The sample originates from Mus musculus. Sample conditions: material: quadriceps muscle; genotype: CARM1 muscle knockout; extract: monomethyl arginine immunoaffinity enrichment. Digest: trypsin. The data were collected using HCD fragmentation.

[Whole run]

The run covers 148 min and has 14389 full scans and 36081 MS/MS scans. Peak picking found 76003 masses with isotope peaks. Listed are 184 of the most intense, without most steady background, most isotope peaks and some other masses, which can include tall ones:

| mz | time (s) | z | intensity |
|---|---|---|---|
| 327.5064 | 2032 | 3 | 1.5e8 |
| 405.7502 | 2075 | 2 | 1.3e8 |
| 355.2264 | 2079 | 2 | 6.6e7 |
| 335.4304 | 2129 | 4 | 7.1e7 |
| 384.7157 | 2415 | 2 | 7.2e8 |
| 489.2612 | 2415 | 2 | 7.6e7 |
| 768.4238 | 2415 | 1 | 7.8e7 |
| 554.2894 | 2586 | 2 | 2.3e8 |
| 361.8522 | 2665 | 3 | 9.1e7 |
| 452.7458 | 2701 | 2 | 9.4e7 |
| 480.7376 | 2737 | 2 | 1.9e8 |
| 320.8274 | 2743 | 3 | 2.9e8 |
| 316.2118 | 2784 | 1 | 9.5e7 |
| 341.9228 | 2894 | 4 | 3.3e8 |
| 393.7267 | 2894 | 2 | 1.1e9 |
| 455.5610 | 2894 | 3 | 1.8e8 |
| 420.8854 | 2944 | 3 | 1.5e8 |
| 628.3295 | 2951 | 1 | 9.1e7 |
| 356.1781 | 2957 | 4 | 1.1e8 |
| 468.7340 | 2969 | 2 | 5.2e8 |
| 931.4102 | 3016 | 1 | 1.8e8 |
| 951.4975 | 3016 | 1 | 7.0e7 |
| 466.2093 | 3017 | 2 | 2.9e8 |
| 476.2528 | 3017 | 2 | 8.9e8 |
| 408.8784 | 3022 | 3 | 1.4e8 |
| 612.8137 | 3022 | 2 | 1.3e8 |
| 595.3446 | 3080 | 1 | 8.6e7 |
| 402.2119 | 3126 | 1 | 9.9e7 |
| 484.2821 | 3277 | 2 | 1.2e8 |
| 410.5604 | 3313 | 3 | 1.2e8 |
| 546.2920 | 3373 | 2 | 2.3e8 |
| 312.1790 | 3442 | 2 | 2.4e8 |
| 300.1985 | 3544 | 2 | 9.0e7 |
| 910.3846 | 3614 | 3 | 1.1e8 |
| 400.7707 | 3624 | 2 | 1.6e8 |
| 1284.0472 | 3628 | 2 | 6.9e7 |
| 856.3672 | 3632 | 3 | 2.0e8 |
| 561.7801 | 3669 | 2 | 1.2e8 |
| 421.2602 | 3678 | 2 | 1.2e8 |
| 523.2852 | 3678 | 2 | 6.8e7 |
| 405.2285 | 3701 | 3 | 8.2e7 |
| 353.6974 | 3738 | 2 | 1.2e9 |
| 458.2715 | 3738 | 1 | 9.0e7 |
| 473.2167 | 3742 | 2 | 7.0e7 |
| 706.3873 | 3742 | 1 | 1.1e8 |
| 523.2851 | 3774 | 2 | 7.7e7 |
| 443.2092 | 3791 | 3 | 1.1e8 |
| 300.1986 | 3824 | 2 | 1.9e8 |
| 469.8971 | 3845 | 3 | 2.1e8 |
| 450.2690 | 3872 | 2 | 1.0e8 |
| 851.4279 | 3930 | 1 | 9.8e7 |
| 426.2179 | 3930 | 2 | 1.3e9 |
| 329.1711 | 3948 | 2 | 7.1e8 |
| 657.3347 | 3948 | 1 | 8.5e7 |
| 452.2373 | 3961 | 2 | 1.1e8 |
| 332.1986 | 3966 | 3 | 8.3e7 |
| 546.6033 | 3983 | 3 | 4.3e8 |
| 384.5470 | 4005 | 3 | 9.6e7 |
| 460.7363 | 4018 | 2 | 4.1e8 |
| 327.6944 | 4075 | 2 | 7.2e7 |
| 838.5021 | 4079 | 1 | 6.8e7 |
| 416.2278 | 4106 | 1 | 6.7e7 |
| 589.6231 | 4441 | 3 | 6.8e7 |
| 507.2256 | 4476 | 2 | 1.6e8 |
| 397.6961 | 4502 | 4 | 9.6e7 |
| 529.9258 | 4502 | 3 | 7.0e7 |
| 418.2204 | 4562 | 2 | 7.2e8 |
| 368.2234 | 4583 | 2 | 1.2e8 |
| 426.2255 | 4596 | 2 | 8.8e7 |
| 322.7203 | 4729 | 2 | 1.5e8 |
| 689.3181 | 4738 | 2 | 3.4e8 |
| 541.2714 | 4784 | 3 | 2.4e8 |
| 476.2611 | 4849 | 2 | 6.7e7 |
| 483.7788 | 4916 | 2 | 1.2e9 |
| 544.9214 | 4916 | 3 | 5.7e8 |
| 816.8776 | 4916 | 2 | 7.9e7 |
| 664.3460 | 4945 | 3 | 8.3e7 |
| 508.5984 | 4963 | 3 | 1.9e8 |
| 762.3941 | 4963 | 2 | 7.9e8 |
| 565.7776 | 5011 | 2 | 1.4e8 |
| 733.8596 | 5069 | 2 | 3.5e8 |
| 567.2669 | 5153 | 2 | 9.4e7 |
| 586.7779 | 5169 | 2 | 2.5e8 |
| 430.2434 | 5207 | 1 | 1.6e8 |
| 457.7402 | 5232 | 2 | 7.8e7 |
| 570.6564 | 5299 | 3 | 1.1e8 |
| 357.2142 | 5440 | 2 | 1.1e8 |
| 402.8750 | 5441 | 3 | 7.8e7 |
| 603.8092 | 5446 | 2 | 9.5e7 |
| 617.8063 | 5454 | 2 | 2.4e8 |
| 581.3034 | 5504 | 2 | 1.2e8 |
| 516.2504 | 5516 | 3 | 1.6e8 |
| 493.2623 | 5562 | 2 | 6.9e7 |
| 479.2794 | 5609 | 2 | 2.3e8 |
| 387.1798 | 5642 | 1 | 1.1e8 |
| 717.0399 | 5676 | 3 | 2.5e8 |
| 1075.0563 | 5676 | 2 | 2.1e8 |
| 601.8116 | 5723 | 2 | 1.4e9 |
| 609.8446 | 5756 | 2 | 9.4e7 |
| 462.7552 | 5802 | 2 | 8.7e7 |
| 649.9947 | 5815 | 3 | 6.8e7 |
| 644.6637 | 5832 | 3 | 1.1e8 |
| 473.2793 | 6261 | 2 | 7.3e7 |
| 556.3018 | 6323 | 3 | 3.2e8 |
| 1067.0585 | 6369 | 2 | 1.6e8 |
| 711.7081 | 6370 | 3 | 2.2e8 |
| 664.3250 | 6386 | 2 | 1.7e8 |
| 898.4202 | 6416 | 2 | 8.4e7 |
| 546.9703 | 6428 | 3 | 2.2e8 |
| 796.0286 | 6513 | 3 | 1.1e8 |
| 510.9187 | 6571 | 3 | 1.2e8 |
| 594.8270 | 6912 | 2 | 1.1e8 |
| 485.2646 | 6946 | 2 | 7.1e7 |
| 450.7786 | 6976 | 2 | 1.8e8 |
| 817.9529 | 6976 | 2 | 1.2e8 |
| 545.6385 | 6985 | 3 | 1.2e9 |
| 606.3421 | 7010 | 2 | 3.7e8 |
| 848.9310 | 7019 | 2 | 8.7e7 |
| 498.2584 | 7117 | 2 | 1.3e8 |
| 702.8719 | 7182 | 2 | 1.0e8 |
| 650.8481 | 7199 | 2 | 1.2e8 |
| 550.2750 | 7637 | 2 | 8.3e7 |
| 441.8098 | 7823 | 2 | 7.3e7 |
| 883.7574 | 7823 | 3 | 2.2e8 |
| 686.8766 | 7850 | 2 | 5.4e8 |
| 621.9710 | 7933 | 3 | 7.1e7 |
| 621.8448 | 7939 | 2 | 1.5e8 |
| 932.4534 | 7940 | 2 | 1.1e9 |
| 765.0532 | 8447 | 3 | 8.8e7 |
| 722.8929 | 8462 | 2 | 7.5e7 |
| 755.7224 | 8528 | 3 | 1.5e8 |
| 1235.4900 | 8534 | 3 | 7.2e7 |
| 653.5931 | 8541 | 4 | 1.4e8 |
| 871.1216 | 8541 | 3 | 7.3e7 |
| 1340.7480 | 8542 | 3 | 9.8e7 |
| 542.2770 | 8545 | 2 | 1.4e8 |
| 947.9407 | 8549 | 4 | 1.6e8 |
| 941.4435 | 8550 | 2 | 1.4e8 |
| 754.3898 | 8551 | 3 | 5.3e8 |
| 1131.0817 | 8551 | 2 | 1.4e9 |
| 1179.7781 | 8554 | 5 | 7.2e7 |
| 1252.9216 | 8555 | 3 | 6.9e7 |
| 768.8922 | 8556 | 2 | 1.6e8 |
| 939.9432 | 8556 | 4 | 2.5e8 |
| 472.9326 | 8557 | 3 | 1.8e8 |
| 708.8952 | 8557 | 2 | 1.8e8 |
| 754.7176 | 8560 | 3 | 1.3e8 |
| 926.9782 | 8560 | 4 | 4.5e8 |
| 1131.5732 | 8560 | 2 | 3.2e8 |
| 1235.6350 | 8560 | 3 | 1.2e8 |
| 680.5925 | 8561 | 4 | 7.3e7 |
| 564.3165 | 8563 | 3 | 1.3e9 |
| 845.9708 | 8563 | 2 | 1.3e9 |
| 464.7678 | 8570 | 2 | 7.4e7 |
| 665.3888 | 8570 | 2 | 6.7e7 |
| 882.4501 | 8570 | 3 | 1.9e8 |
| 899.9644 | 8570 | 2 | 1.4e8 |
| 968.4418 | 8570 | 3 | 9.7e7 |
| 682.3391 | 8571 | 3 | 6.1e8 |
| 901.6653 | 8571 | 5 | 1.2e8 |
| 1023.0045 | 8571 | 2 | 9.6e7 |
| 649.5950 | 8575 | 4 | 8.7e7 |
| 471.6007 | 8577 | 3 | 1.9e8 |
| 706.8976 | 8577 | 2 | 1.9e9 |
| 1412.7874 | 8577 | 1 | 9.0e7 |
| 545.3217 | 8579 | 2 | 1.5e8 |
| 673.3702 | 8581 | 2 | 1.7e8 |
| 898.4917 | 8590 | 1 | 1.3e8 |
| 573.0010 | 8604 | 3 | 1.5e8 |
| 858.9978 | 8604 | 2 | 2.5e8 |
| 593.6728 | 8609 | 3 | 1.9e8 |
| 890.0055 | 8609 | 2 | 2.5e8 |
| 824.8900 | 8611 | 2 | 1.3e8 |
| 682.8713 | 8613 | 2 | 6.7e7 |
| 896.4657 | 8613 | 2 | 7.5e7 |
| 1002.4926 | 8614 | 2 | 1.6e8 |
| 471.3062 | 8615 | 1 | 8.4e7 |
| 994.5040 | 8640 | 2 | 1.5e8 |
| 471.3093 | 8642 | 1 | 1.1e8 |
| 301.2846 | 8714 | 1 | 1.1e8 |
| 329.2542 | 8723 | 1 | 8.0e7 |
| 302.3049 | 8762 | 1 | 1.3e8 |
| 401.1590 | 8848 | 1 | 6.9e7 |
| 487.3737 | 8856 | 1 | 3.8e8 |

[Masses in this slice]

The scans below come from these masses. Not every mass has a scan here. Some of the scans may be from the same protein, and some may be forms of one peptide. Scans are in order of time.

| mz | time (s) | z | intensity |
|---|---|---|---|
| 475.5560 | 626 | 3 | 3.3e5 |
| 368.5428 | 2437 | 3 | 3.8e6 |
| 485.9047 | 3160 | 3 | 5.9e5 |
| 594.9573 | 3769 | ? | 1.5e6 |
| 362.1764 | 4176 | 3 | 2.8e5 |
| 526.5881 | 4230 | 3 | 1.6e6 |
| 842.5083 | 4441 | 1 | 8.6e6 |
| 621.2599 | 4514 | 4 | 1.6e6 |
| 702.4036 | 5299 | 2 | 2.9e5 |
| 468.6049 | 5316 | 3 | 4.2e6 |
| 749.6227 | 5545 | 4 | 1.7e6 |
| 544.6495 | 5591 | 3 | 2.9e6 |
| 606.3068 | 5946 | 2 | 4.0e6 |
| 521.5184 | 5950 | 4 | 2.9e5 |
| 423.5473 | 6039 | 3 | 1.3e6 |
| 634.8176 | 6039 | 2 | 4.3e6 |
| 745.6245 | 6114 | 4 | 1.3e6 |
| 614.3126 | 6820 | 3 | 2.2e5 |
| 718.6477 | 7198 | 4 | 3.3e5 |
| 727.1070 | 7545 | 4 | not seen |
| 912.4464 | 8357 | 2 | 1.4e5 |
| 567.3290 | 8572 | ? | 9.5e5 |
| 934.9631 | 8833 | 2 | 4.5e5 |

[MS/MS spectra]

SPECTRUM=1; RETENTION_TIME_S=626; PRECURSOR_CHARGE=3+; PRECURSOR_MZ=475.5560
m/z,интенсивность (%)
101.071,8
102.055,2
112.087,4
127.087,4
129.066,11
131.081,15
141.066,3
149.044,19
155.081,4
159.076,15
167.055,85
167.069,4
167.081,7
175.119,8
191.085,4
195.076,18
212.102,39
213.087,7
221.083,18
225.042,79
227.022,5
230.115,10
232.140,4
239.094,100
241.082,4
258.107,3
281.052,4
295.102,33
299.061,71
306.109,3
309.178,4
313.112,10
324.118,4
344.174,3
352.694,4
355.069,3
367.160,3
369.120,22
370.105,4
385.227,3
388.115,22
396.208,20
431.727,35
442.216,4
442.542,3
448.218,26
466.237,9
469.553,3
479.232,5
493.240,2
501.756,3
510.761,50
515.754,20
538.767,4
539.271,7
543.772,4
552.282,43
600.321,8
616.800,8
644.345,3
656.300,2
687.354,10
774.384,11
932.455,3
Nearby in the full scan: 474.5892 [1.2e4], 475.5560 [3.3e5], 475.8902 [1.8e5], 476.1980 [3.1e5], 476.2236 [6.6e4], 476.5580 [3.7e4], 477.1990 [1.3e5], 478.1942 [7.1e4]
First choice: QEM[Oxidation]ASASSSQR[Methyl]GR
Probability correct: 0.90
Source protein: Heterogeneous nuclear ribonucleoprotein A1 (Hnrnpa1, P49312)
Labelled peaks:
m/z 510.761: y10²⁺
m/z 431.727: y8²⁺
m/z 388.115: b3-NH3
m/z 396.208: y7²⁺
m/z 774.384: y7-NH3
m/z 230.115: a2
m/z 687.354: y6-NH3
m/z 466.237: y9-H2O²⁺
m/z 175.119: y1
m/z 101.071: a1
m/z 600.321: y5-NH3
m/z 112.087: imm. R-NH3
m/z 232.140: y2
m/z 241.082: b2-NH3
m/z 352.694: y6²⁺
m/z 309.178: y5²⁺
m/z 469.553: precursor-H2O³⁺
m/z 932.455: y9-NH3
m/z 306.109: internal M[Oxidation]AS
m/z 501.756: y10-H2O²⁺
m/z 258.107: b2
m/z 385.227: y3-NH3
m/z 102.055: imm. E

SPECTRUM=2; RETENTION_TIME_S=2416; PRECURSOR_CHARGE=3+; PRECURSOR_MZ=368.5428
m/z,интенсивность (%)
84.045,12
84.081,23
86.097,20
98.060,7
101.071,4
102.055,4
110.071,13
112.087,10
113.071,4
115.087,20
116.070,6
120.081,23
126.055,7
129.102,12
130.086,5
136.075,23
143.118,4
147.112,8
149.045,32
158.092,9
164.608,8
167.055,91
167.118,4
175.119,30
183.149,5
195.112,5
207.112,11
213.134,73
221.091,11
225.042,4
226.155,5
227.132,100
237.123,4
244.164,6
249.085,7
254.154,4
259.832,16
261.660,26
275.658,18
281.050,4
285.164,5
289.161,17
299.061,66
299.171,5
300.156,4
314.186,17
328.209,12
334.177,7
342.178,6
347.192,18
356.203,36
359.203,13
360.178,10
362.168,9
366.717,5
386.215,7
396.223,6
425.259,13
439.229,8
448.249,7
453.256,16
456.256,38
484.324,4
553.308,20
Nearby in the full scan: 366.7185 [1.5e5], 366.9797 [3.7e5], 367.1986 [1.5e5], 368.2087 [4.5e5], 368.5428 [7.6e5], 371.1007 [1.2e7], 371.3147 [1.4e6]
First choice: not identified

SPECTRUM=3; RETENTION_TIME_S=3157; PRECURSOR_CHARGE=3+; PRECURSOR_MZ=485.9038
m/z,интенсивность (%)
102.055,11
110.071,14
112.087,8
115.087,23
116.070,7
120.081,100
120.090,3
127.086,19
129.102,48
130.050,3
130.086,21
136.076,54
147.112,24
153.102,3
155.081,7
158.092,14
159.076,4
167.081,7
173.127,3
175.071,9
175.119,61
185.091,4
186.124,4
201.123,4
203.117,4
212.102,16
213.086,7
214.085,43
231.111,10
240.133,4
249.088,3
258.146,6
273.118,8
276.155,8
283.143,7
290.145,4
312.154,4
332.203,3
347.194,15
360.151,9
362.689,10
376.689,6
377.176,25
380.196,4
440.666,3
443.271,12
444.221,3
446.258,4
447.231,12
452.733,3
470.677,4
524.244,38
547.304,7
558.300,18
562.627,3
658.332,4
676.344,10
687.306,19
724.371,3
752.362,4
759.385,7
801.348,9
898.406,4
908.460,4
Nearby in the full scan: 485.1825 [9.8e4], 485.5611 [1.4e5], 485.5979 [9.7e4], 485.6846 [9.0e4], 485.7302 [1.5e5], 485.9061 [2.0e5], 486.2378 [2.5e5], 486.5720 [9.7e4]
First choice: none found

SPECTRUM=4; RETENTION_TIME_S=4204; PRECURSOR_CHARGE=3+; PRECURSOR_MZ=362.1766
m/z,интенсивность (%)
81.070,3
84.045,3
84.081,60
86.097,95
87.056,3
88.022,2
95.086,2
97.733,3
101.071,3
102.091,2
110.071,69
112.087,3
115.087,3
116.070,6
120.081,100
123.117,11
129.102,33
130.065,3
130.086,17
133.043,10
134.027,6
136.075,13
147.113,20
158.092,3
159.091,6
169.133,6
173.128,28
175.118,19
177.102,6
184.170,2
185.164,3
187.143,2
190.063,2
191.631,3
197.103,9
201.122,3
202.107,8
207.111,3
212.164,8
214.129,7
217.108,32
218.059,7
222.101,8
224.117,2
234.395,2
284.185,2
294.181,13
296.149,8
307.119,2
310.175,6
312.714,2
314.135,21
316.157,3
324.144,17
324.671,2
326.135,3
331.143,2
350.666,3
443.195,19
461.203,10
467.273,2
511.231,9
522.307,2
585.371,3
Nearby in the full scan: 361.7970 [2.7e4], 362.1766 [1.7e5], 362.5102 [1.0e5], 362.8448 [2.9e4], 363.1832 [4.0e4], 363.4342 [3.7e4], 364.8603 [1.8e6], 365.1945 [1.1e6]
First choice: HWHLGC[Carbamidomethyl]FK
Probability correct: 0.99
Source protein: Actin-binding LIM protein 2 (Ablim2, Q8BL65)
Labelled peaks:
m/z 120.081: imm. F
m/z 86.097: imm. L/I
m/z 110.071: imm. H
m/z 84.081: imm. K-NH3
m/z 129.102: y1-H2O
m/z 147.113: y1
m/z 443.195: b3-H2O
m/z 324.144: b2
m/z 130.086: y1-NH3
m/z 294.181: y2
m/z 133.043: imm. C(cam)
m/z 461.203: b3
m/z 511.231: y4
m/z 296.149: a2
m/z 222.101: b3-H2O²⁺
m/z 218.059: internal GC[Carbamidomethyl]
m/z 159.091: imm. W
m/z 316.157: b5²⁺
m/z 331.143: internal LGC[Carbamidomethyl]
m/z 190.063: internal GC[Carbamidomethyl]-CO

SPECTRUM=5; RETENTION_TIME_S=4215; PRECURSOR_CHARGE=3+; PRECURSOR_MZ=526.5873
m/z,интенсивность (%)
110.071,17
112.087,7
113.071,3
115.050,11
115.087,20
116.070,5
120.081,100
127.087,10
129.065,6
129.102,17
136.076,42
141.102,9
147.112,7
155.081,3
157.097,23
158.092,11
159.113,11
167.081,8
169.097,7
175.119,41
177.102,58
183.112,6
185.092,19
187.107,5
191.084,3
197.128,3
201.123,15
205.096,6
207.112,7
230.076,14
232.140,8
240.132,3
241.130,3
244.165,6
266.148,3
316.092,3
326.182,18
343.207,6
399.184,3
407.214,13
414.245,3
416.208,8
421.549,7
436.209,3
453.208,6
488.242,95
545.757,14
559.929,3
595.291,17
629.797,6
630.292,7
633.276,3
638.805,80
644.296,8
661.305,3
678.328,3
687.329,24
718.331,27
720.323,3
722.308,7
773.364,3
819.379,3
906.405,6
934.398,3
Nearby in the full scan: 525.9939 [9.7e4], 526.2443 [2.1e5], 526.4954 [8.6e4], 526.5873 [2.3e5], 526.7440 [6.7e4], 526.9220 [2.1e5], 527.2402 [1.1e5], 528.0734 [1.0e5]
First choice: GFPSVDSR[Methyl]GSC[Carbamidomethyl]APAR
Probability correct: 0.70
Not ruled out: GFPSVD[Methyl]SRGSC[Carbamidomethyl]APAR (confidence 0.15)
Localization is not certain.
Source protein: Heterogeneous nuclear ribonucleoprotein L (Hnrnpl, G5E924)
Labelled peaks, assuming the first:
m/z 120.081: imm. F
m/z 488.242: b5
m/z 638.805: y12²⁺
m/z 177.102: a2
m/z 175.119: y1
m/z 718.331: y7
m/z 687.329: y13²⁺
m/z 157.097: internal PS-CO
m/z 185.092: internal PS
m/z 326.182: y3-NH3
m/z 595.291: y11²⁺
m/z 545.757: y10²⁺
m/z 159.113: internal SV-CO
m/z 158.092: y1-NH3
m/z 141.102: internal AP-CO
m/z 167.081: internal PS-H2O
m/z 630.292: y12-NH3²⁺
m/z 112.087: imm. R-NH3
m/z 169.097: internal AP
m/z 343.207: y3
m/z 629.797: y12-H2O²⁺
m/z 205.096: b2
m/z 187.107: internal SV
m/z 414.245: y4
m/z 240.132: internal APA
m/z 436.209: y8-NH3²⁺
m/z 661.305: y6
m/z 399.184: internal PSVD
m/z 678.328: y13-H2O²⁺

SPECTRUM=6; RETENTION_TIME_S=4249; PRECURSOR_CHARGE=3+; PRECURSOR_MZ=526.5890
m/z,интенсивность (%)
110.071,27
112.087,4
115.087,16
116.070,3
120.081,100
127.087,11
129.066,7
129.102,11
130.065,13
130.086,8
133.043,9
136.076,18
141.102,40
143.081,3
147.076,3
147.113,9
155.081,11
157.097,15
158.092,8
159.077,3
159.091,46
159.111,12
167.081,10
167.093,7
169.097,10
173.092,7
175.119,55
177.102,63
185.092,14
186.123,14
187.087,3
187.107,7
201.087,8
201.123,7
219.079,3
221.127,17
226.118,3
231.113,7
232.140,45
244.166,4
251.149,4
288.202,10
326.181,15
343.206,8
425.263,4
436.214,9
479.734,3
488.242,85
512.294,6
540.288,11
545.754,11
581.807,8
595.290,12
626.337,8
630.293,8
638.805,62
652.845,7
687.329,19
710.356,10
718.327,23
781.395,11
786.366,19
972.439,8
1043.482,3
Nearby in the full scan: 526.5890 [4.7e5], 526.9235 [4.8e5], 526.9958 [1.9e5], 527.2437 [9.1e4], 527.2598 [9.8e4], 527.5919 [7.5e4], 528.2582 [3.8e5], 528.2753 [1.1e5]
First choice: GFPSVDSR[Methyl]GSC[Carbamidomethyl]APAR
Probability correct: 0.70
Not ruled out: GFPSVD[Methyl]SRGSC[Carbamidomethyl]APAR (confidence 0.15)
Localization is not certain.
Source protein: Heterogeneous nuclear ribonucleoprotein L (Hnrnpl, G5E924)
Labelled peaks, assuming the first:
m/z 120.081: imm. F
m/z 488.242: b5
m/z 177.102: a2
m/z 638.805: y12²⁺
m/z 175.119: y1
m/z 141.102: internal AP-CO
m/z 718.327: y7
m/z 687.329: y13²⁺
m/z 326.181: y3-NH3
m/z 157.097: internal PS-CO
m/z 185.092: internal PS
m/z 595.290: y11²⁺
m/z 159.111: internal SV-CO
m/z 545.754: y10²⁺
m/z 167.081: internal PS-H2O
m/z 169.097: internal AP
m/z 436.214: y8-NH3²⁺
m/z 133.043: imm. C(cam)
m/z 158.092: y1-NH3
m/z 343.206: y3
m/z 630.293: y12-NH3²⁺
m/z 187.107: internal SV
m/z 112.087: imm. R-NH3
m/z 187.087: b2-H2O
m/z 479.734: y9-NH3²⁺

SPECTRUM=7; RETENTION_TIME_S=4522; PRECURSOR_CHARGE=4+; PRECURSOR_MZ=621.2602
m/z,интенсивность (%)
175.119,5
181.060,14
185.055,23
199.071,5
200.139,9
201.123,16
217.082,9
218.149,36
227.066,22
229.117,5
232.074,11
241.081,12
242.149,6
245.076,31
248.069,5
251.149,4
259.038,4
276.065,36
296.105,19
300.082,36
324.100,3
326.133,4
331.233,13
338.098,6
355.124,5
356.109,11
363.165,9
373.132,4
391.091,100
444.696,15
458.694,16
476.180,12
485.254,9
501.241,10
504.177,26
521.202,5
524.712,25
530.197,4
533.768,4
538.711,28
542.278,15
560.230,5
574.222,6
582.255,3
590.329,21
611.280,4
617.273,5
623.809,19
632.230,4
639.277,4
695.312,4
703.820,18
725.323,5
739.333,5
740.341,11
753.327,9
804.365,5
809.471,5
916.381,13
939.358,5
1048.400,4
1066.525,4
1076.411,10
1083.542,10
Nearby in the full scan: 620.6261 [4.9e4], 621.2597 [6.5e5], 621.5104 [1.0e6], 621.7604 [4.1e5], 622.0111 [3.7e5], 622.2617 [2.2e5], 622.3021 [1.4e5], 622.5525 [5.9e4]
First choice: DC[Carbamidomethyl]DLQEDEAC[Carbamidomethyl]YNC[Carbamidomethyl]GR[Methyl]GGHIAK
Probability correct: 0.85
Not ruled out: another sequence or form (confidence 0.15)
Source protein: CCHC-type zinc finger nucleic acid binding protein (Cnbp, P53996)
Labelled peaks:
m/z 391.091: b3
m/z 276.065: b2
m/z 218.149: y2
m/z 245.076: internal ED
m/z 504.177: b4
m/z 227.066: internal ED-H2O
m/z 623.809: y11²⁺
m/z 296.105: internal C[Carbamidomethyl]Y-CO
m/z 703.820: y12²⁺
m/z 201.123: y2-NH3
m/z 542.278: y10²⁺
m/z 331.233: y3
m/z 476.180: a4
m/z 232.074: internal AC[Carbamidomethyl]
m/z 1083.542: y10
m/z 1076.411: b18²⁺
m/z 485.254: y9²⁺
m/z 217.082: internal ED-CO
m/z 200.139: y2-H2O
m/z 242.149: internal LQ
m/z 739.333: y13²⁺
m/z 248.069: a2
m/z 355.124: internal QED-H2O
m/z 229.117: internal DL
m/z 809.471: y8
m/z 632.230: b5
m/z 251.149: internal HI
m/z 695.312: y12-NH3²⁺
m/z 533.768: y10-NH3²⁺
m/z 1066.525: y10-NH3
m/z 373.132: internal QED
m/z 324.100: internal C[Carbamidomethyl]Y

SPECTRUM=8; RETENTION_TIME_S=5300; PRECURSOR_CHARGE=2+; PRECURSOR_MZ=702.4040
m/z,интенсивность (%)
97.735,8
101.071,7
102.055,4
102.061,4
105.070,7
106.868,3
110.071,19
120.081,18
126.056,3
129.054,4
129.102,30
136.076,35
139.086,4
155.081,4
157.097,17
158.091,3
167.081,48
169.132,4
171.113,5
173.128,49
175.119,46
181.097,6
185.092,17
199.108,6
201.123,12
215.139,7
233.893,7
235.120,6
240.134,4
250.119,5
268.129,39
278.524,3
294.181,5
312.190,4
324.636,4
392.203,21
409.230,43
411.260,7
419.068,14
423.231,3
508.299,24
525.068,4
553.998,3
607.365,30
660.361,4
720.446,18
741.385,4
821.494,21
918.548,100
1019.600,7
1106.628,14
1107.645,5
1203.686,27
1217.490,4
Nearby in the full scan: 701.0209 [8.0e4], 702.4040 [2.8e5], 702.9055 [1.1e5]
First choice: TVPSTPTLVVPHR
Probability correct: 0.99
Source protein: Nucleoprotein TPR (Tpr, F6ZDS4)
Labelled peaks:
m/z 918.548: y8
m/z 173.128: a2
m/z 167.081: internal PS-H2O
m/z 175.119: y1
m/z 409.230: y3
m/z 607.365: y5
m/z 1203.686: y11
m/z 508.299: y4
m/z 821.494: y7
m/z 392.203: y3-NH3
m/z 110.071: imm. H
m/z 720.446: y6
m/z 157.097: internal PS-CO
m/z 185.092: internal PS
m/z 1106.628: y10
m/z 201.123: b2
m/z 1019.600: y9
m/z 411.260: internal PTLV
m/z 215.139: internal TL
m/z 199.108: internal TP
m/z 181.097: internal TP-H2O
m/z 235.120: internal PH
m/z 294.181: internal PTL-H2O
m/z 171.113: internal TP-CO
m/z 312.190: internal PTL
m/z 158.091: y1-NH3

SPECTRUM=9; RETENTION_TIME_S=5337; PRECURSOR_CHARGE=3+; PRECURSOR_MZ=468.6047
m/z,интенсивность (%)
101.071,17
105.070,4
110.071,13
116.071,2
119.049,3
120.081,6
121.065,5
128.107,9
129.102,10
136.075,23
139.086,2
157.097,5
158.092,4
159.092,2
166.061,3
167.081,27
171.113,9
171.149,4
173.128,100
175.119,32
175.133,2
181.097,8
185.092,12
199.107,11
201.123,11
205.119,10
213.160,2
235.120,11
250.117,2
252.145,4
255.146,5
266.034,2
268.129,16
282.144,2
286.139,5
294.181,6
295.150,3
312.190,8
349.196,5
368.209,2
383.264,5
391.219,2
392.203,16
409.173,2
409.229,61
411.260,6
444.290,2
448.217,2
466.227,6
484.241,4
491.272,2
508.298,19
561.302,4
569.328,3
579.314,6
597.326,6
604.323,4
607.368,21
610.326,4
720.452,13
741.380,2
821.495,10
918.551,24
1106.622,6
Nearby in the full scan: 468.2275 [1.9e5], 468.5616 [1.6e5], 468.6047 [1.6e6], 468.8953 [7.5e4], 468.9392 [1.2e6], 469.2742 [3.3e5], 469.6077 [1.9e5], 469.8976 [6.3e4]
The same neutral mass as scan 8, in a different charge state. The peaks in common include scan 8's y1, y3, y4, y5, y6, y7, y8 and y10.
First choice: TVPSTPTLVVPHR
Probability correct: 0.99
Source protein: Nucleoprotein TPR (Tpr, F6ZDS4)
Labelled peaks:
m/z 173.128: a2
m/z 409.229: y3
m/z 175.119: y1
m/z 167.081: internal PS-H2O
m/z 918.551: y8
m/z 607.368: y5
m/z 508.298: y4
m/z 392.203: y3-NH3
m/z 268.129: internal PST-H2O
m/z 110.071: imm. H
m/z 720.452: y6
m/z 185.092: internal PS
m/z 235.120: internal PH
m/z 199.107: internal TP
m/z 201.123: b2
m/z 821.495: y7
m/z 205.119: y3²⁺
m/z 171.113: internal TP-CO
m/z 312.190: internal PTL
m/z 181.097: internal TP-H2O
m/z 411.260: internal PTLV
m/z 597.326: internal PSTPTL
m/z 294.181: internal PTL-H2O
m/z 1106.622: y10
m/z 286.139: internal PST
m/z 157.097: internal PS-CO
m/z 158.092: y1-NH3
m/z 484.241: internal PSTPT
m/z 295.150: y2-NH3
m/z 391.219: y3-H2O
m/z 213.160: internal LV
m/z 491.272: y4-NH3

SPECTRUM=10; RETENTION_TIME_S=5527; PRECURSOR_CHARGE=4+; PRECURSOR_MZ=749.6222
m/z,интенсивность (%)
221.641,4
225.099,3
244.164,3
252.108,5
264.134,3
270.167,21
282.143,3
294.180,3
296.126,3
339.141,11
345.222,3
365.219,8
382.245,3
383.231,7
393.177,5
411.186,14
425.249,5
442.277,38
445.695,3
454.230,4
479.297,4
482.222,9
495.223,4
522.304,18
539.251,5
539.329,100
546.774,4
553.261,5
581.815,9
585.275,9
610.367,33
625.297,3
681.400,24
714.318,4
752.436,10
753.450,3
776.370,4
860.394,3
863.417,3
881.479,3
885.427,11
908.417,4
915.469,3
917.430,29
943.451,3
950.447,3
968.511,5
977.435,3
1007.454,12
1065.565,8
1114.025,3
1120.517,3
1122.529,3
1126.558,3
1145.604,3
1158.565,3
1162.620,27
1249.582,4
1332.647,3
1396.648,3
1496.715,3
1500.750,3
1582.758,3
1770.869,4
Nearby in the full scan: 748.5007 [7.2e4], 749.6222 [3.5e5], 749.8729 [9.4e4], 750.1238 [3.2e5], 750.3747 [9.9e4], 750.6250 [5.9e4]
First choice: VSAGR[Methyl]GSM[Oxidation]SSGLEFVSHNPPSEAAAPPVAR
Probability correct: 0.80
Not ruled out: another sequence or form (confidence 0.20)
Source protein: Ataxin-2 (Atxn2, O70305), if the peptide is right
Labelled peaks:
m/z 539.329: y5
m/z 442.277: y4
m/z 610.367: y6
m/z 917.430: b18²⁺
m/z 1162.620: y12
m/z 681.400: y7
m/z 270.167: y5²⁺
m/z 522.304: y5-NH3
m/z 411.186: internal PPSE
m/z 1007.454: b11
m/z 339.141: internal SHN
m/z 752.436: y8
m/z 581.815: y12²⁺
m/z 482.222: internal PPSEA
m/z 1065.565: y11
m/z 365.219: internal APPV
m/z 553.261: internal PPSEAA
m/z 252.108: internal HN
m/z 425.249: y4-NH3
m/z 968.511: y10
m/z 908.417: b18-H2O²⁺
m/z 1249.582: b13
m/z 776.370: b8
m/z 495.223: b11-H2O²⁺
m/z 221.641: y4²⁺
m/z 294.180: internal PPV
m/z 1500.750: y15
m/z 943.451: b11-CH4SO
m/z 1122.529: b22²⁺
m/z 1582.758: b16
m/z 1145.604: y12-NH3
m/z 1396.648: b14
m/z 264.134: internal PPS-H2O
m/z 881.479: y9
m/z 625.297: b13²⁺
m/z 282.143: internal PPS
m/z 225.099: internal SH
m/z 345.222: y3
m/z 1332.647: y26-NH3²⁺

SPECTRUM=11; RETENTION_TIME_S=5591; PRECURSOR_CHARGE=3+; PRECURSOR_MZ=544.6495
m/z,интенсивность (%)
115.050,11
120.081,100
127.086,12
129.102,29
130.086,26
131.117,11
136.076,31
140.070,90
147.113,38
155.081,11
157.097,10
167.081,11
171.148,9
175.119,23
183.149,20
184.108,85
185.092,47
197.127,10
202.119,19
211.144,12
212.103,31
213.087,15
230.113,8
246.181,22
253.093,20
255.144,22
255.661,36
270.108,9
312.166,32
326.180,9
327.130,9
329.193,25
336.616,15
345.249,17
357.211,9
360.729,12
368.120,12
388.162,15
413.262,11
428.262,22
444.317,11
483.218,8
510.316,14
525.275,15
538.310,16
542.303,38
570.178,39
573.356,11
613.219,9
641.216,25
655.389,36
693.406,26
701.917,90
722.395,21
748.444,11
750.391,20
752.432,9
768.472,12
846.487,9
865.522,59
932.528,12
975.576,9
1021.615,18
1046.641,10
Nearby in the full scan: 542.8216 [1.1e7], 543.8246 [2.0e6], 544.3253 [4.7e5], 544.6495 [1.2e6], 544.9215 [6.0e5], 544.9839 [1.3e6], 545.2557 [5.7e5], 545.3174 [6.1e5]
First choice: QTPGGR[Methyl]GVPLLNVGPR
Probability correct: 0.85
Not ruled out: another sequence or form (confidence 0.15)
Source protein: Eukaryotic translation initiation factor 4 gamma 3 (Eif4g3, Q80XI3)
Labelled peaks:
m/z 701.917: y14²⁺
m/z 865.522: y8
m/z 542.303: y5
m/z 655.389: y6
m/z 312.166: y3-NH3
m/z 212.103: b2-H2O
m/z 693.406: y14-NH3²⁺
m/z 329.193: y3
m/z 175.119: y1
m/z 428.262: y4
m/z 255.144: y2-NH3
m/z 750.391: b8-NH3
m/z 202.119: a2
m/z 1021.615: y10
m/z 538.310: internal PGGR[Methyl]GV
m/z 525.275: y5-NH3
m/z 213.087: b2-NH3
m/z 768.472: y7
m/z 230.113: b2

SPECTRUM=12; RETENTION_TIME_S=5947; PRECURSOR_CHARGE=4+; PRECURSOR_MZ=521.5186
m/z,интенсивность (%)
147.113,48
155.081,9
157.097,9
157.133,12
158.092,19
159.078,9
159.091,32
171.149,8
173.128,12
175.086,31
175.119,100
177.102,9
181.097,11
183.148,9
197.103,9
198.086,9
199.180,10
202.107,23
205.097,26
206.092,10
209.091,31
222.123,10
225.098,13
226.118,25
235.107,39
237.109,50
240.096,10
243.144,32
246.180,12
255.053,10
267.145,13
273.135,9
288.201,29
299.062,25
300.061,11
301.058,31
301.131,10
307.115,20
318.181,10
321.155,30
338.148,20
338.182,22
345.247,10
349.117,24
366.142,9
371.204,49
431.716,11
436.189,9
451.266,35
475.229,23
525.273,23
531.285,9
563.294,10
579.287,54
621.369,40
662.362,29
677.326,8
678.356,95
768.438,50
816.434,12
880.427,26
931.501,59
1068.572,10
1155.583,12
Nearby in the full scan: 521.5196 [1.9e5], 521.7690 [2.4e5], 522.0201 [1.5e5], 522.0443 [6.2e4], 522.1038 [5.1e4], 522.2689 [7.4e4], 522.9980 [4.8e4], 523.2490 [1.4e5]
First choice: NKQPGFQQSHYFVALYR
Probability correct: 0.99
Source protein: SH3 and cysteine-rich domain-containing protein 3 (Stac3, Q8BZ71)
Labelled peaks:
m/z 175.119: y1
m/z 931.501: y7
m/z 768.438: y6
m/z 371.204: b3
m/z 621.369: y5
m/z 451.266: y3
m/z 243.144: b2
m/z 321.155: y2-NH3
m/z 226.118: b2-NH3
m/z 525.273: b5
m/z 338.182: y2
m/z 158.092: y1-NH3
m/z 1155.583: y9
m/z 1068.572: y8
m/z 318.181: internal FVA
m/z 177.102: b3-H2O²⁺

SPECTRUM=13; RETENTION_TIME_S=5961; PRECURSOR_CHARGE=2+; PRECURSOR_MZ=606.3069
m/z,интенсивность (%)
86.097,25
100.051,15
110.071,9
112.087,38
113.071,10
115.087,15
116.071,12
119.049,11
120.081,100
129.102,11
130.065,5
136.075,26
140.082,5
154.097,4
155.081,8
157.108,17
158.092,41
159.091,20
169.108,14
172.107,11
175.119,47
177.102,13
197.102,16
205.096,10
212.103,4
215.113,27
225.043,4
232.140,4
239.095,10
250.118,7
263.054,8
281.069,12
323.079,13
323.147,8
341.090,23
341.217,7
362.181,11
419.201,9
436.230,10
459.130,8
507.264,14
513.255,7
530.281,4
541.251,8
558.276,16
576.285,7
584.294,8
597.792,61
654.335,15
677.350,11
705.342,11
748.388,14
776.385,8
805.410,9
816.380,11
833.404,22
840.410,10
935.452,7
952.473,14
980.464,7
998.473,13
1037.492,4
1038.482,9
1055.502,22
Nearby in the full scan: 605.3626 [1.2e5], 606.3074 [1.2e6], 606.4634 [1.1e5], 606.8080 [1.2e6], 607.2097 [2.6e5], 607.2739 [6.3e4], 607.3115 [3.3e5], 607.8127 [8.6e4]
First choice: RGGTWFAGFGR
Probability correct: 0.99
Source protein: NADH dehydrogenase [ubiquinone] flavoprotein 1, mitochondrial (Ndufv1, Q91YT0)
Labelled peaks:
m/z 120.081: imm. F
m/z 597.792: precursor-NH3²⁺
m/z 175.119: y1
m/z 158.092: y1-NH3
m/z 112.087: imm. R-NH3
m/z 215.113: y2-NH3
m/z 1055.502: y10
m/z 833.404: b8
m/z 159.091: imm. W
m/z 157.108: y1-H2O
m/z 558.276: b5
m/z 197.102: b2-NH3
m/z 654.335: y6
m/z 748.388: a7
m/z 507.264: y5
m/z 952.473: a9
m/z 177.102: internal GF-CO
m/z 998.473: y9
m/z 705.342: b6
m/z 362.181: y3-NH3
m/z 677.350: a6
m/z 816.380: b8-NH3
m/z 205.096: internal GF
m/z 436.230: y4
m/z 840.410: y7
m/z 419.201: y4-NH3
m/z 1038.482: y10-NH3
m/z 805.410: a8
m/z 541.251: b5-NH3
m/z 776.385: b7
m/z 980.464: b9
m/z 1037.492: b10
m/z 232.140: y2
m/z 530.281: a5

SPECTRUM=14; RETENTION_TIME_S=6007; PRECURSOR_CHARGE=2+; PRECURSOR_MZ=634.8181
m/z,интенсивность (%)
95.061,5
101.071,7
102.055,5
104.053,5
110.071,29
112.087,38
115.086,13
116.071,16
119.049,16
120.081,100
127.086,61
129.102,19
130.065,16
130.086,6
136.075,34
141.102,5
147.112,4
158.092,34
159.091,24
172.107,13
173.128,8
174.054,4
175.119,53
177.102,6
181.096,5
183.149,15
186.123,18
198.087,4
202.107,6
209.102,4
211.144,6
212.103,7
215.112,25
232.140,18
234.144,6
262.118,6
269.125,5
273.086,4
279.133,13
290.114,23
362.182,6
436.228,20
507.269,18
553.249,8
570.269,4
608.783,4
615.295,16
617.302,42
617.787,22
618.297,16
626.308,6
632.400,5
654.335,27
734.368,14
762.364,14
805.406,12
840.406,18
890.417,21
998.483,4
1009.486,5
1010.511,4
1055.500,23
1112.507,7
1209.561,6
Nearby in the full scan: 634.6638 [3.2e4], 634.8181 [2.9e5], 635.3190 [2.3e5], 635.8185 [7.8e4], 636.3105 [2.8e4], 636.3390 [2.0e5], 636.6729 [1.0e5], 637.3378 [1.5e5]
Compared with scan 13, the neutral mass is about 57.02 Da heavier. Shared peaks include that scan's y1, y2, y4, y5, y6, y7, y9 and y10. Moved by the same mass: that scan's b5 to 615.295, b6 to 762.364, b8 to 890.417.
First choice: [Carbamidomethyl]-RGGTWFAGFGR
Probability correct: 0.70
Not ruled out: another sequence or form (confidence 0.30)
Source protein: NADH dehydrogenase [ubiquinone] flavoprotein 1, mitochondrial (Ndufv1, Q91YT0), if the peptide is right
Labelled peaks:
m/z 120.081: imm. F
m/z 175.119: y1
m/z 112.087: imm. R-NH3
m/z 158.092: y1-NH3
m/z 654.335: y6
m/z 215.112: y2-NH3
m/z 159.091: imm. W
m/z 1055.500: y10
m/z 890.417: b8
m/z 436.228: y4
m/z 507.269: y5
m/z 232.140: y2
m/z 840.406: y7
m/z 615.295: b5
m/z 734.368: a6
m/z 762.364: b6
m/z 362.182: y3-NH3
m/z 262.118: internal GFG
m/z 626.308: precursor-NH3²⁺
m/z 998.483: y9

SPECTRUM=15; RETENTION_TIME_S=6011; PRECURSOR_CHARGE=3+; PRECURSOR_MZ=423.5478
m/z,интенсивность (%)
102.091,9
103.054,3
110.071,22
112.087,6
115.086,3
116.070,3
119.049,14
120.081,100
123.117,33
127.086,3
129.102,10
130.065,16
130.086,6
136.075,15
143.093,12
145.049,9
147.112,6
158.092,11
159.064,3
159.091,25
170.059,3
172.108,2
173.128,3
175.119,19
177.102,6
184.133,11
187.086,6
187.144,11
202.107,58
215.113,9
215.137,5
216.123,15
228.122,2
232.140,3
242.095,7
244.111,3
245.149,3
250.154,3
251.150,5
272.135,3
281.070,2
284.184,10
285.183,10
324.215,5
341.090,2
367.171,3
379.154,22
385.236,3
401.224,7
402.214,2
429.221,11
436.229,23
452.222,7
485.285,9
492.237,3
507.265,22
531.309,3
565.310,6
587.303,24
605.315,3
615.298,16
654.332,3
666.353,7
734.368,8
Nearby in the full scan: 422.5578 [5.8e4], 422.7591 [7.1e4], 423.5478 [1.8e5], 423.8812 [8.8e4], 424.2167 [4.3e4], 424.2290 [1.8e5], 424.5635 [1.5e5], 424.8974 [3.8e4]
Compared with scan 13, the neutral mass is about 57.02 Da heavier. The peaks in common include that scan's y1, y2, y4, y5 and y6. Shifted by that mass: scan 13's b5 to 615.298.
First choice: [Carbamidomethyl]-RGGTWFAGFGR
Probability correct: 0.65
Not ruled out: another sequence or form (confidence 0.35)
Source protein: NADH dehydrogenase [ubiquinone] flavoprotein 1, mitochondrial (Ndufv1, Q91YT0), if the peptide is right
Labelled peaks:
m/z 120.081: imm. F
m/z 159.091: imm. W
m/z 587.303: a5
m/z 436.229: y4
m/z 507.265: y5
m/z 175.119: y1
m/z 615.298: b5
m/z 158.092: y1-NH3
m/z 429.221: b4
m/z 215.113: b4²⁺
m/z 401.224: a4
m/z 112.087: imm. R-NH3
m/z 654.332: y6
m/z 232.140: y2

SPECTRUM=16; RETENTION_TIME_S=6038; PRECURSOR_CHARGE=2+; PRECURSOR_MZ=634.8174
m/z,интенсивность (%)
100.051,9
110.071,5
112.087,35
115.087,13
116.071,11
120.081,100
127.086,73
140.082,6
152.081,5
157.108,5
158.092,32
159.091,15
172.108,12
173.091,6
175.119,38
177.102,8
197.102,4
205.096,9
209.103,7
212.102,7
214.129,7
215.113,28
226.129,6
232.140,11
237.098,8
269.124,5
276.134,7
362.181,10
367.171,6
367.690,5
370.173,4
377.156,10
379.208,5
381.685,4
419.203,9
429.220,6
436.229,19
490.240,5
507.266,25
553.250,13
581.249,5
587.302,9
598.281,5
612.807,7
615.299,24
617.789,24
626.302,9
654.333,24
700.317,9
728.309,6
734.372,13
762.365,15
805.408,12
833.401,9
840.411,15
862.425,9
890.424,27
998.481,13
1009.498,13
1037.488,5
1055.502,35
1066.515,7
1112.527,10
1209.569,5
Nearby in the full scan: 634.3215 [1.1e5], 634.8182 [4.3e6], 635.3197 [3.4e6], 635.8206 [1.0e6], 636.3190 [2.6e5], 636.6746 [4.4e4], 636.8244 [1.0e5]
Against scan 13, the neutral mass is about 57.02 Da heavier. The peaks in common include scan 13's y1, y2, y4, y5, y6, y7, y9 and y10. Moved by the same mass: that scan's b5 to 615.299, b6 to 762.365, b7 to 833.401, b8 to 890.424, b9 to 1037.488.
First choice: [Carbamidomethyl]-RGGTWFAGFGR
Probability correct: 0.75
Not ruled out: another sequence or form (confidence 0.25)
Source protein: NADH dehydrogenase [ubiquinone] flavoprotein 1, mitochondrial (Ndufv1, Q91YT0), if the peptide is right
Labelled peaks:
m/z 120.081: imm. F
m/z 175.119: y1
m/z 1055.502: y10
m/z 112.087: imm. R-NH3
m/z 158.092: y1-NH3
m/z 215.113: y2-NH3
m/z 890.424: b8
m/z 507.266: y5
m/z 615.299: b5
m/z 654.333: y6
m/z 436.229: y4
m/z 840.411: y7
m/z 159.091: imm. W
m/z 762.365: b6
m/z 1009.498: a9
m/z 734.372: a6
m/z 998.481: y9
m/z 805.408: a7
m/z 232.140: y2
m/z 362.181: y3-NH3
m/z 626.302: precursor-NH3²⁺
m/z 862.425: a8
m/z 419.203: y4-NH3
m/z 833.401: b7
m/z 205.096: internal GF
m/z 587.302: a5
m/z 177.102: internal GF-CO
m/z 276.134: internal FAG
m/z 214.129: b1
m/z 429.220: b4
m/z 490.240: y5-NH3
m/z 379.208: y3
m/z 157.108: y1-H2O
m/z 1037.488: b9
m/z 381.685: b6²⁺

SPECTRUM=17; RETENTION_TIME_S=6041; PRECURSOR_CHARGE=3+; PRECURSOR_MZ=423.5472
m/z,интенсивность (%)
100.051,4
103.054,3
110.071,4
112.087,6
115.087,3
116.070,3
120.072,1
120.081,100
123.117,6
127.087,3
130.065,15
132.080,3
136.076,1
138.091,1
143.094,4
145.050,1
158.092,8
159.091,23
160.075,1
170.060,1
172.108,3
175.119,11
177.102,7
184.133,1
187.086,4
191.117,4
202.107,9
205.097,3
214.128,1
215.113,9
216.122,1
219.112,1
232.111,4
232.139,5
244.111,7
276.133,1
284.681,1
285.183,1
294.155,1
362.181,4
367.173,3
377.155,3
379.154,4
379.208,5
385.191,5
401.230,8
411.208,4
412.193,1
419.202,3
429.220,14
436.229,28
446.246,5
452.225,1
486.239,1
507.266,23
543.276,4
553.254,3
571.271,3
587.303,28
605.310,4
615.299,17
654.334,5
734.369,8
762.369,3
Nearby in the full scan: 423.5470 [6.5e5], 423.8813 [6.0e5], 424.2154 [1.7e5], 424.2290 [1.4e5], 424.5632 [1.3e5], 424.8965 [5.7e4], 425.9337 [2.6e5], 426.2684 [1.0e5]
Against scan 13, the neutral mass is about 57.02 Da heavier. Recurring here: scan 13's y1, y2, y4, y5 and y6. Shifted by that mass: scan 13's b5 to 615.299, b6 to 762.369.
First choice: [Carbamidomethyl]-RGGTWFAGFGR
Probability correct: 0.70
Not ruled out: another sequence or form (confidence 0.30)
Source protein: NADH dehydrogenase [ubiquinone] flavoprotein 1, mitochondrial (Ndufv1, Q91YT0), if the peptide is right
Labelled peaks:
m/z 120.081: imm. F
m/z 587.303: a5
m/z 436.229: y4
m/z 507.266: y5
m/z 159.091: imm. W
m/z 615.299: b5
m/z 429.220: b4
m/z 175.119: y1
m/z 215.113: b4²⁺
m/z 734.369: a6
m/z 158.092: y1-NH3
m/z 177.102: internal GF-CO
m/z 112.087: imm. R-NH3
m/z 379.208: y3
m/z 232.139: y2
m/z 654.334: y6
m/z 362.181: y3-NH3
m/z 191.117: internal FA-CO
m/z 411.208: b4-H2O
m/z 205.097: internal GF
m/z 762.369: b6
m/z 419.202: y4-NH3
m/z 412.193: b4-NH3
m/z 219.112: internal FA
m/z 214.128: b1
m/z 276.133: internal FAG

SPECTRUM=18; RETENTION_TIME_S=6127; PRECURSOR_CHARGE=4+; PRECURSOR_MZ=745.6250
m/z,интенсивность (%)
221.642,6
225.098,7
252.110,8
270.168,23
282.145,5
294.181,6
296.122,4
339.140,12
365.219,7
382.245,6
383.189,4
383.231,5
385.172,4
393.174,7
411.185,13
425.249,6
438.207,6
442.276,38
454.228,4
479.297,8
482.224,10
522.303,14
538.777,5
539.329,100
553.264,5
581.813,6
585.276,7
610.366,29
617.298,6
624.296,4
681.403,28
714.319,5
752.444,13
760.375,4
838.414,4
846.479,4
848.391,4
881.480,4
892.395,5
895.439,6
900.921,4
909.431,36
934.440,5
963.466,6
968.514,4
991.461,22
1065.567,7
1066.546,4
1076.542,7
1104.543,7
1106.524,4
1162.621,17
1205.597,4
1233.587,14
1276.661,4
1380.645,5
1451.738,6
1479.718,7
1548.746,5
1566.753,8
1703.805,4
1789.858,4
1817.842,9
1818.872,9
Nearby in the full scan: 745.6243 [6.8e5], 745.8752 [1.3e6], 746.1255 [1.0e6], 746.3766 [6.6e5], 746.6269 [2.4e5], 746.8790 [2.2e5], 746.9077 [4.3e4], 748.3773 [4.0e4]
First choice: VSAGR[Methyl]GSMSSGLEFVSHNPPSEAAAPPVAR
Probability correct: 0.75
Not ruled out: another sequence or form (confidence 0.25)
Source protein: Ataxin-2 (Atxn2, O70305), if the peptide is right
Labelled peaks:
m/z 539.329: y5
m/z 442.276: y4
m/z 909.431: b18²⁺
m/z 610.366: y6
m/z 681.403: y7
m/z 270.168: y5²⁺
m/z 991.461: b11
m/z 1162.621: y12
m/z 1233.587: b13
m/z 522.303: y5-NH3
m/z 752.444: y8
m/z 411.185: internal PPSE
m/z 339.140: internal SHN
m/z 482.224: internal PPSEA
m/z 1817.842: b18
m/z 1566.753: b16
m/z 252.110: internal HN
m/z 1479.718: b15
m/z 1104.543: b12
m/z 1076.542: a12
m/z 225.098: internal SH
m/z 1065.567: y11
m/z 365.219: internal APPV
m/z 581.813: y12²⁺
m/z 617.298: b13²⁺
m/z 221.642: y4²⁺
m/z 425.249: y4-NH3
m/z 963.466: a11
m/z 294.181: internal PPV
m/z 438.207: internal VSHN
m/z 1380.645: b14
m/z 553.264: internal PPSEAA
m/z 1548.746: b16-H2O
m/z 934.440: b10
m/z 282.145: internal PPS
m/z 1276.661: y13
m/z 968.514: y10
m/z 900.921: b18-NH3²⁺
m/z 1703.805: b17
m/z 881.480: y9
m/z 760.375: b8
m/z 385.172: internal PSEA
m/z 1789.858: a18
m/z 1205.597: a13

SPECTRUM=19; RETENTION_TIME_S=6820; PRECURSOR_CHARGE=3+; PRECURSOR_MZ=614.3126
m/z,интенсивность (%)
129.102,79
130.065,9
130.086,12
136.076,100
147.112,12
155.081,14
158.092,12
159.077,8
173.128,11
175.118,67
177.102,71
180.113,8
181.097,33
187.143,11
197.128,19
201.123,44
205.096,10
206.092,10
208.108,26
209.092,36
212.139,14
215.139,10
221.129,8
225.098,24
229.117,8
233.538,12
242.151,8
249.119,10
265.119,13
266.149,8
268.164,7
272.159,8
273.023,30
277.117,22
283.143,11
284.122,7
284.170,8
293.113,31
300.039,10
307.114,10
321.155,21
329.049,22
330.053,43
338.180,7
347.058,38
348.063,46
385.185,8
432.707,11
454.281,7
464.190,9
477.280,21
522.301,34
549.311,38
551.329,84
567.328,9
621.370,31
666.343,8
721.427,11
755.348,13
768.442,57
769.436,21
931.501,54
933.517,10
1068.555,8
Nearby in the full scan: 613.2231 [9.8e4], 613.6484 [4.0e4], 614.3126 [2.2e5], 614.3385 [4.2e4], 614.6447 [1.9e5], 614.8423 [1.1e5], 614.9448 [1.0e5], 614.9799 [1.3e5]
Against scan 12, the neutral mass is about 242.13 Da lighter. Shared peaks include that scan's y1, y2, y5, y6, y7 and y8. Shifted by that mass: scan 12's b5 to 283.143 (b3 here).
First choice: QPGFQQSHYFVALYR
Probability correct: 0.90
Source protein: SH3 and cysteine-rich domain-containing protein 3 (Stac3, Q8BZ71)
Labelled peaks:
m/z 136.076: imm. Y
m/z 175.118: y1
m/z 768.442: y6
m/z 931.501: y7
m/z 209.092: b2-NH3
m/z 522.301: y4
m/z 621.370: y5
m/z 208.108: b2-H2O
m/z 321.155: y2-NH3
m/z 755.348: b7-H2O
m/z 158.092: y1-NH3
m/z 283.143: b3
m/z 1068.555: y8
m/z 338.180: y2

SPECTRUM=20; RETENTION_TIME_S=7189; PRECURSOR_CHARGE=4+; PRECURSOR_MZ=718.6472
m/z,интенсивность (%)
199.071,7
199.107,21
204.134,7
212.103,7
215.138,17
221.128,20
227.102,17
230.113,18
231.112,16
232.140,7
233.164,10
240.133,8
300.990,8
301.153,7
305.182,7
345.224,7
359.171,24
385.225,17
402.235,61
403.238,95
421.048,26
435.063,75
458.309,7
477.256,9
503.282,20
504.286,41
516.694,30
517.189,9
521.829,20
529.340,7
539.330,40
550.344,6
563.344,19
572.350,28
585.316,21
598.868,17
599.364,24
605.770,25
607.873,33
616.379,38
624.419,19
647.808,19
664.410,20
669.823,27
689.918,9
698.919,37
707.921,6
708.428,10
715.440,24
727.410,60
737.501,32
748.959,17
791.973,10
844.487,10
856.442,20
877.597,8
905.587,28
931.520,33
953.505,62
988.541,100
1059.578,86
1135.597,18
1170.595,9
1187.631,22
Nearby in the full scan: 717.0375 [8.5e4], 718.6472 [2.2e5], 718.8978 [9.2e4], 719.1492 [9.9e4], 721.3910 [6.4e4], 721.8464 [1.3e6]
First choice: GR[Methyl]GILILPAHTALSVSSSGSPESTPLGPR
Probability correct: 0.35
Not ruled out: another sequence or form (confidence 0.65)
Source protein: Telomerase-binding protein EST1A (Smg6, P61406), if the peptide is right
Labelled peaks:
m/z 953.505: y9
m/z 727.410: y7
m/z 539.330: y5
m/z 698.919: b14-H2O²⁺
m/z 607.873: b12²⁺
m/z 737.501: b7
m/z 572.350: b11²⁺
m/z 905.587: b9
m/z 599.364: b12-NH3²⁺
m/z 664.410: b13²⁺
m/z 856.442: y8
m/z 521.829: b10²⁺
m/z 624.419: b6
m/z 598.868: b12-H2O²⁺
m/z 748.959: b15-NH3²⁺
m/z 844.487: b17²⁺
m/z 791.973: b16-H2O²⁺
m/z 708.428: b14²⁺ isotope
m/z 477.256: y9²⁺
m/z 877.597: a9
m/z 707.921: b14²⁺

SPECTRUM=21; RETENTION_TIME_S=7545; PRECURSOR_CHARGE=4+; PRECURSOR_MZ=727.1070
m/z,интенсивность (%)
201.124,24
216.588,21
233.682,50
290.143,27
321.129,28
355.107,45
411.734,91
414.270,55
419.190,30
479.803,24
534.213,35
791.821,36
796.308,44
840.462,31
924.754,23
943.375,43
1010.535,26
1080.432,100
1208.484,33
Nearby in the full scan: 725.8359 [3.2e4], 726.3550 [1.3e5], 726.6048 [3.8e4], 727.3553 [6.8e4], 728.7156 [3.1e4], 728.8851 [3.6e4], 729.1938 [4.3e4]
First choice: QSVGRGLQLTP[Oxidation]GIGGMQQHFFDDEDR picked at isotope +1
Probability correct: 0.55
Not ruled out: QSVGRGLQLTPGIGGM[Oxidation]QQHFFDDEDR picked at isotope +1 (confidence 0.30)
Localization is not certain.
Source protein: Nucleoprotein TPR (Tpr, F6ZDS4)
Labelled peaks, assuming the first:
m/z 1080.432: y8
m/z 796.308: y6
m/z 943.375: y7
m/z 534.213: y4
m/z 1208.484: y9
m/z 419.190: y3
m/z 290.143: y2

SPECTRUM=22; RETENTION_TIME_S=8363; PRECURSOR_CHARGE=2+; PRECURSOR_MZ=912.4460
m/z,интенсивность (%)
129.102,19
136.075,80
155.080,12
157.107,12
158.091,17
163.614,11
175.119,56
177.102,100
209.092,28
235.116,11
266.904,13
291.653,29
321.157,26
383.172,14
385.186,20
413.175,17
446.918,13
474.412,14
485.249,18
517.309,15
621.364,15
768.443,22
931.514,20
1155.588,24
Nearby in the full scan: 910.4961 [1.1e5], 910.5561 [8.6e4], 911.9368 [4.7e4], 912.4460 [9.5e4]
Relative to scan 19, the neutral mass is about 17.04 Da lighter. Shared peaks include that scan's y1, y5, y6 and y7.
First choice: [Gln->pyro-Glu]-QPGFQQSHYFVALYR
Probability correct: 0.99
Source protein: SH3 and cysteine-rich domain-containing protein 3 (Stac3, Q8BZ71)
Labelled peaks:
m/z 136.075: imm. Y
m/z 175.119: y1
m/z 209.092: b2
m/z 321.157: y2-NH3
m/z 1155.588: y9
m/z 768.443: y6
m/z 931.514: y7
m/z 385.186: a4
m/z 158.091: y1-NH3
m/z 413.175: b4
m/z 621.364: y5
m/z 157.107: y1-H2O
m/z 155.080: internal PG

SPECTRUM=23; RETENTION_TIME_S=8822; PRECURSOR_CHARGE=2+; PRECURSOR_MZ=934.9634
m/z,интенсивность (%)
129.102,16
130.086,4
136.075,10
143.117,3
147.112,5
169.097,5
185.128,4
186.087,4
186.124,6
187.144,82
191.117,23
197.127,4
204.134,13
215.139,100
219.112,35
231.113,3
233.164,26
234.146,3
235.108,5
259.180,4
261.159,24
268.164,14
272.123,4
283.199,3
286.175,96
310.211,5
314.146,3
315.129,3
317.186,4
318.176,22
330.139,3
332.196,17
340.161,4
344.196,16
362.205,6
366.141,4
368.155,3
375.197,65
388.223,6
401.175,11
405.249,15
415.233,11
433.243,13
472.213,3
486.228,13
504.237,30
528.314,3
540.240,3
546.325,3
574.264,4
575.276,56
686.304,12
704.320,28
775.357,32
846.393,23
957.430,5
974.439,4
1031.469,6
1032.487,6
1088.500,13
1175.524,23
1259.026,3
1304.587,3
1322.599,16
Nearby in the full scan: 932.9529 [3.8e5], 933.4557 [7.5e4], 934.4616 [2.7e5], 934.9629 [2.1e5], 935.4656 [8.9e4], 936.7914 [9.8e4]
First choice: not identified

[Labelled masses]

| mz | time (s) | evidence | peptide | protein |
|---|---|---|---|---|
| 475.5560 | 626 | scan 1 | QEM[Oxidation]ASASSSQR[Methyl]GR | Hnrnpa1 |
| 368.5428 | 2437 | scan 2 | not assigned | - |
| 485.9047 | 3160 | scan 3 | not assigned | - |
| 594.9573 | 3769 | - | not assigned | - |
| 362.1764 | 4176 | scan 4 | HWHLGC[Carbamidomethyl]FK | Ablim2 |
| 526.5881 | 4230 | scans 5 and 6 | GFPSVDSR[Methyl]GSC[Carbamidomethyl]APAR (site uncertain) | Hnrnpl |
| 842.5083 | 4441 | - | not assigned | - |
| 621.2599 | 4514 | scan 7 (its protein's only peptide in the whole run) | DC[Carbamidomethyl]DLQEDEAC[Carbamidomethyl]YNC[Carbamidomethyl]GR[Methyl]GGHIAK | Cnbp (rests on one peptide) |
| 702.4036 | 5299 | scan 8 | TVPSTPTLVVPHR | Tpr |
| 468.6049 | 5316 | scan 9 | TVPSTPTLVVPHR | Tpr |
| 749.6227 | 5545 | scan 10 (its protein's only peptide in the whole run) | VSAGR[Methyl]GSM[Oxidation]SSGLEFVSHNPPSEAAAPPVAR (uncertain) | Atxn2, if the peptide is right (rests on one peptide) |
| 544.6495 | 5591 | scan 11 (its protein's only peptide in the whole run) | QTPGGR[Methyl]GVPLLNVGPR | Eif4g3 (rests on one peptide) |
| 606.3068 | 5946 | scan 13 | RGGTWFAGFGR | Ndufv1 |
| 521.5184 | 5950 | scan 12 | NKQPGFQQSHYFVALYR | Stac3 |
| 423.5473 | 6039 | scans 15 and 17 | [Carbamidomethyl]-RGGTWFAGFGR (uncertain) | Ndufv1, if the peptide is right |
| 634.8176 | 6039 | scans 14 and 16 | [Carbamidomethyl]-RGGTWFAGFGR (uncertain) | Ndufv1, if the peptide is right |
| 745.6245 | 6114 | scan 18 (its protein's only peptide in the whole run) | VSAGR[Methyl]GSMSSGLEFVSHNPPSEAAAPPVAR (uncertain) | Atxn2, if the peptide is right (rests on one peptide) |
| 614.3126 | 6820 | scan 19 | QPGFQQSHYFVALYR | Stac3 |
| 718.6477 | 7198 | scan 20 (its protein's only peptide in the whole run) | GR[Methyl]GILILPAHTALSVSSSGSPESTPLGPR (only a guess) | Smg6, if the peptide is right (rests on one peptide) |
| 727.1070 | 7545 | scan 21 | QSVGRGLQLTP[Oxidation]GIGGMQQHFFDDEDR picked at isotope +1 (site uncertain) | Tpr |
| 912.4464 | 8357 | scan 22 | [Gln->pyro-Glu]-QPGFQQSHYFVALYR | Stac3 |
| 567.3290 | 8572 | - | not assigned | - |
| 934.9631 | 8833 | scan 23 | not assigned | - |

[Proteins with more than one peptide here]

- Scans 8, 9 and 21: 2 peptides of Nucleoprotein TPR (Tpr, F6ZDS4). These scans cover residues 2175-2213 of its 2431 residues.
- Scans 12, 19 and 22: 2 peptides of SH3 and cysteine-rich domain-containing protein 3 (Stac3, Q8BZ71). These scans cover residues 237-253 of its 360 residues.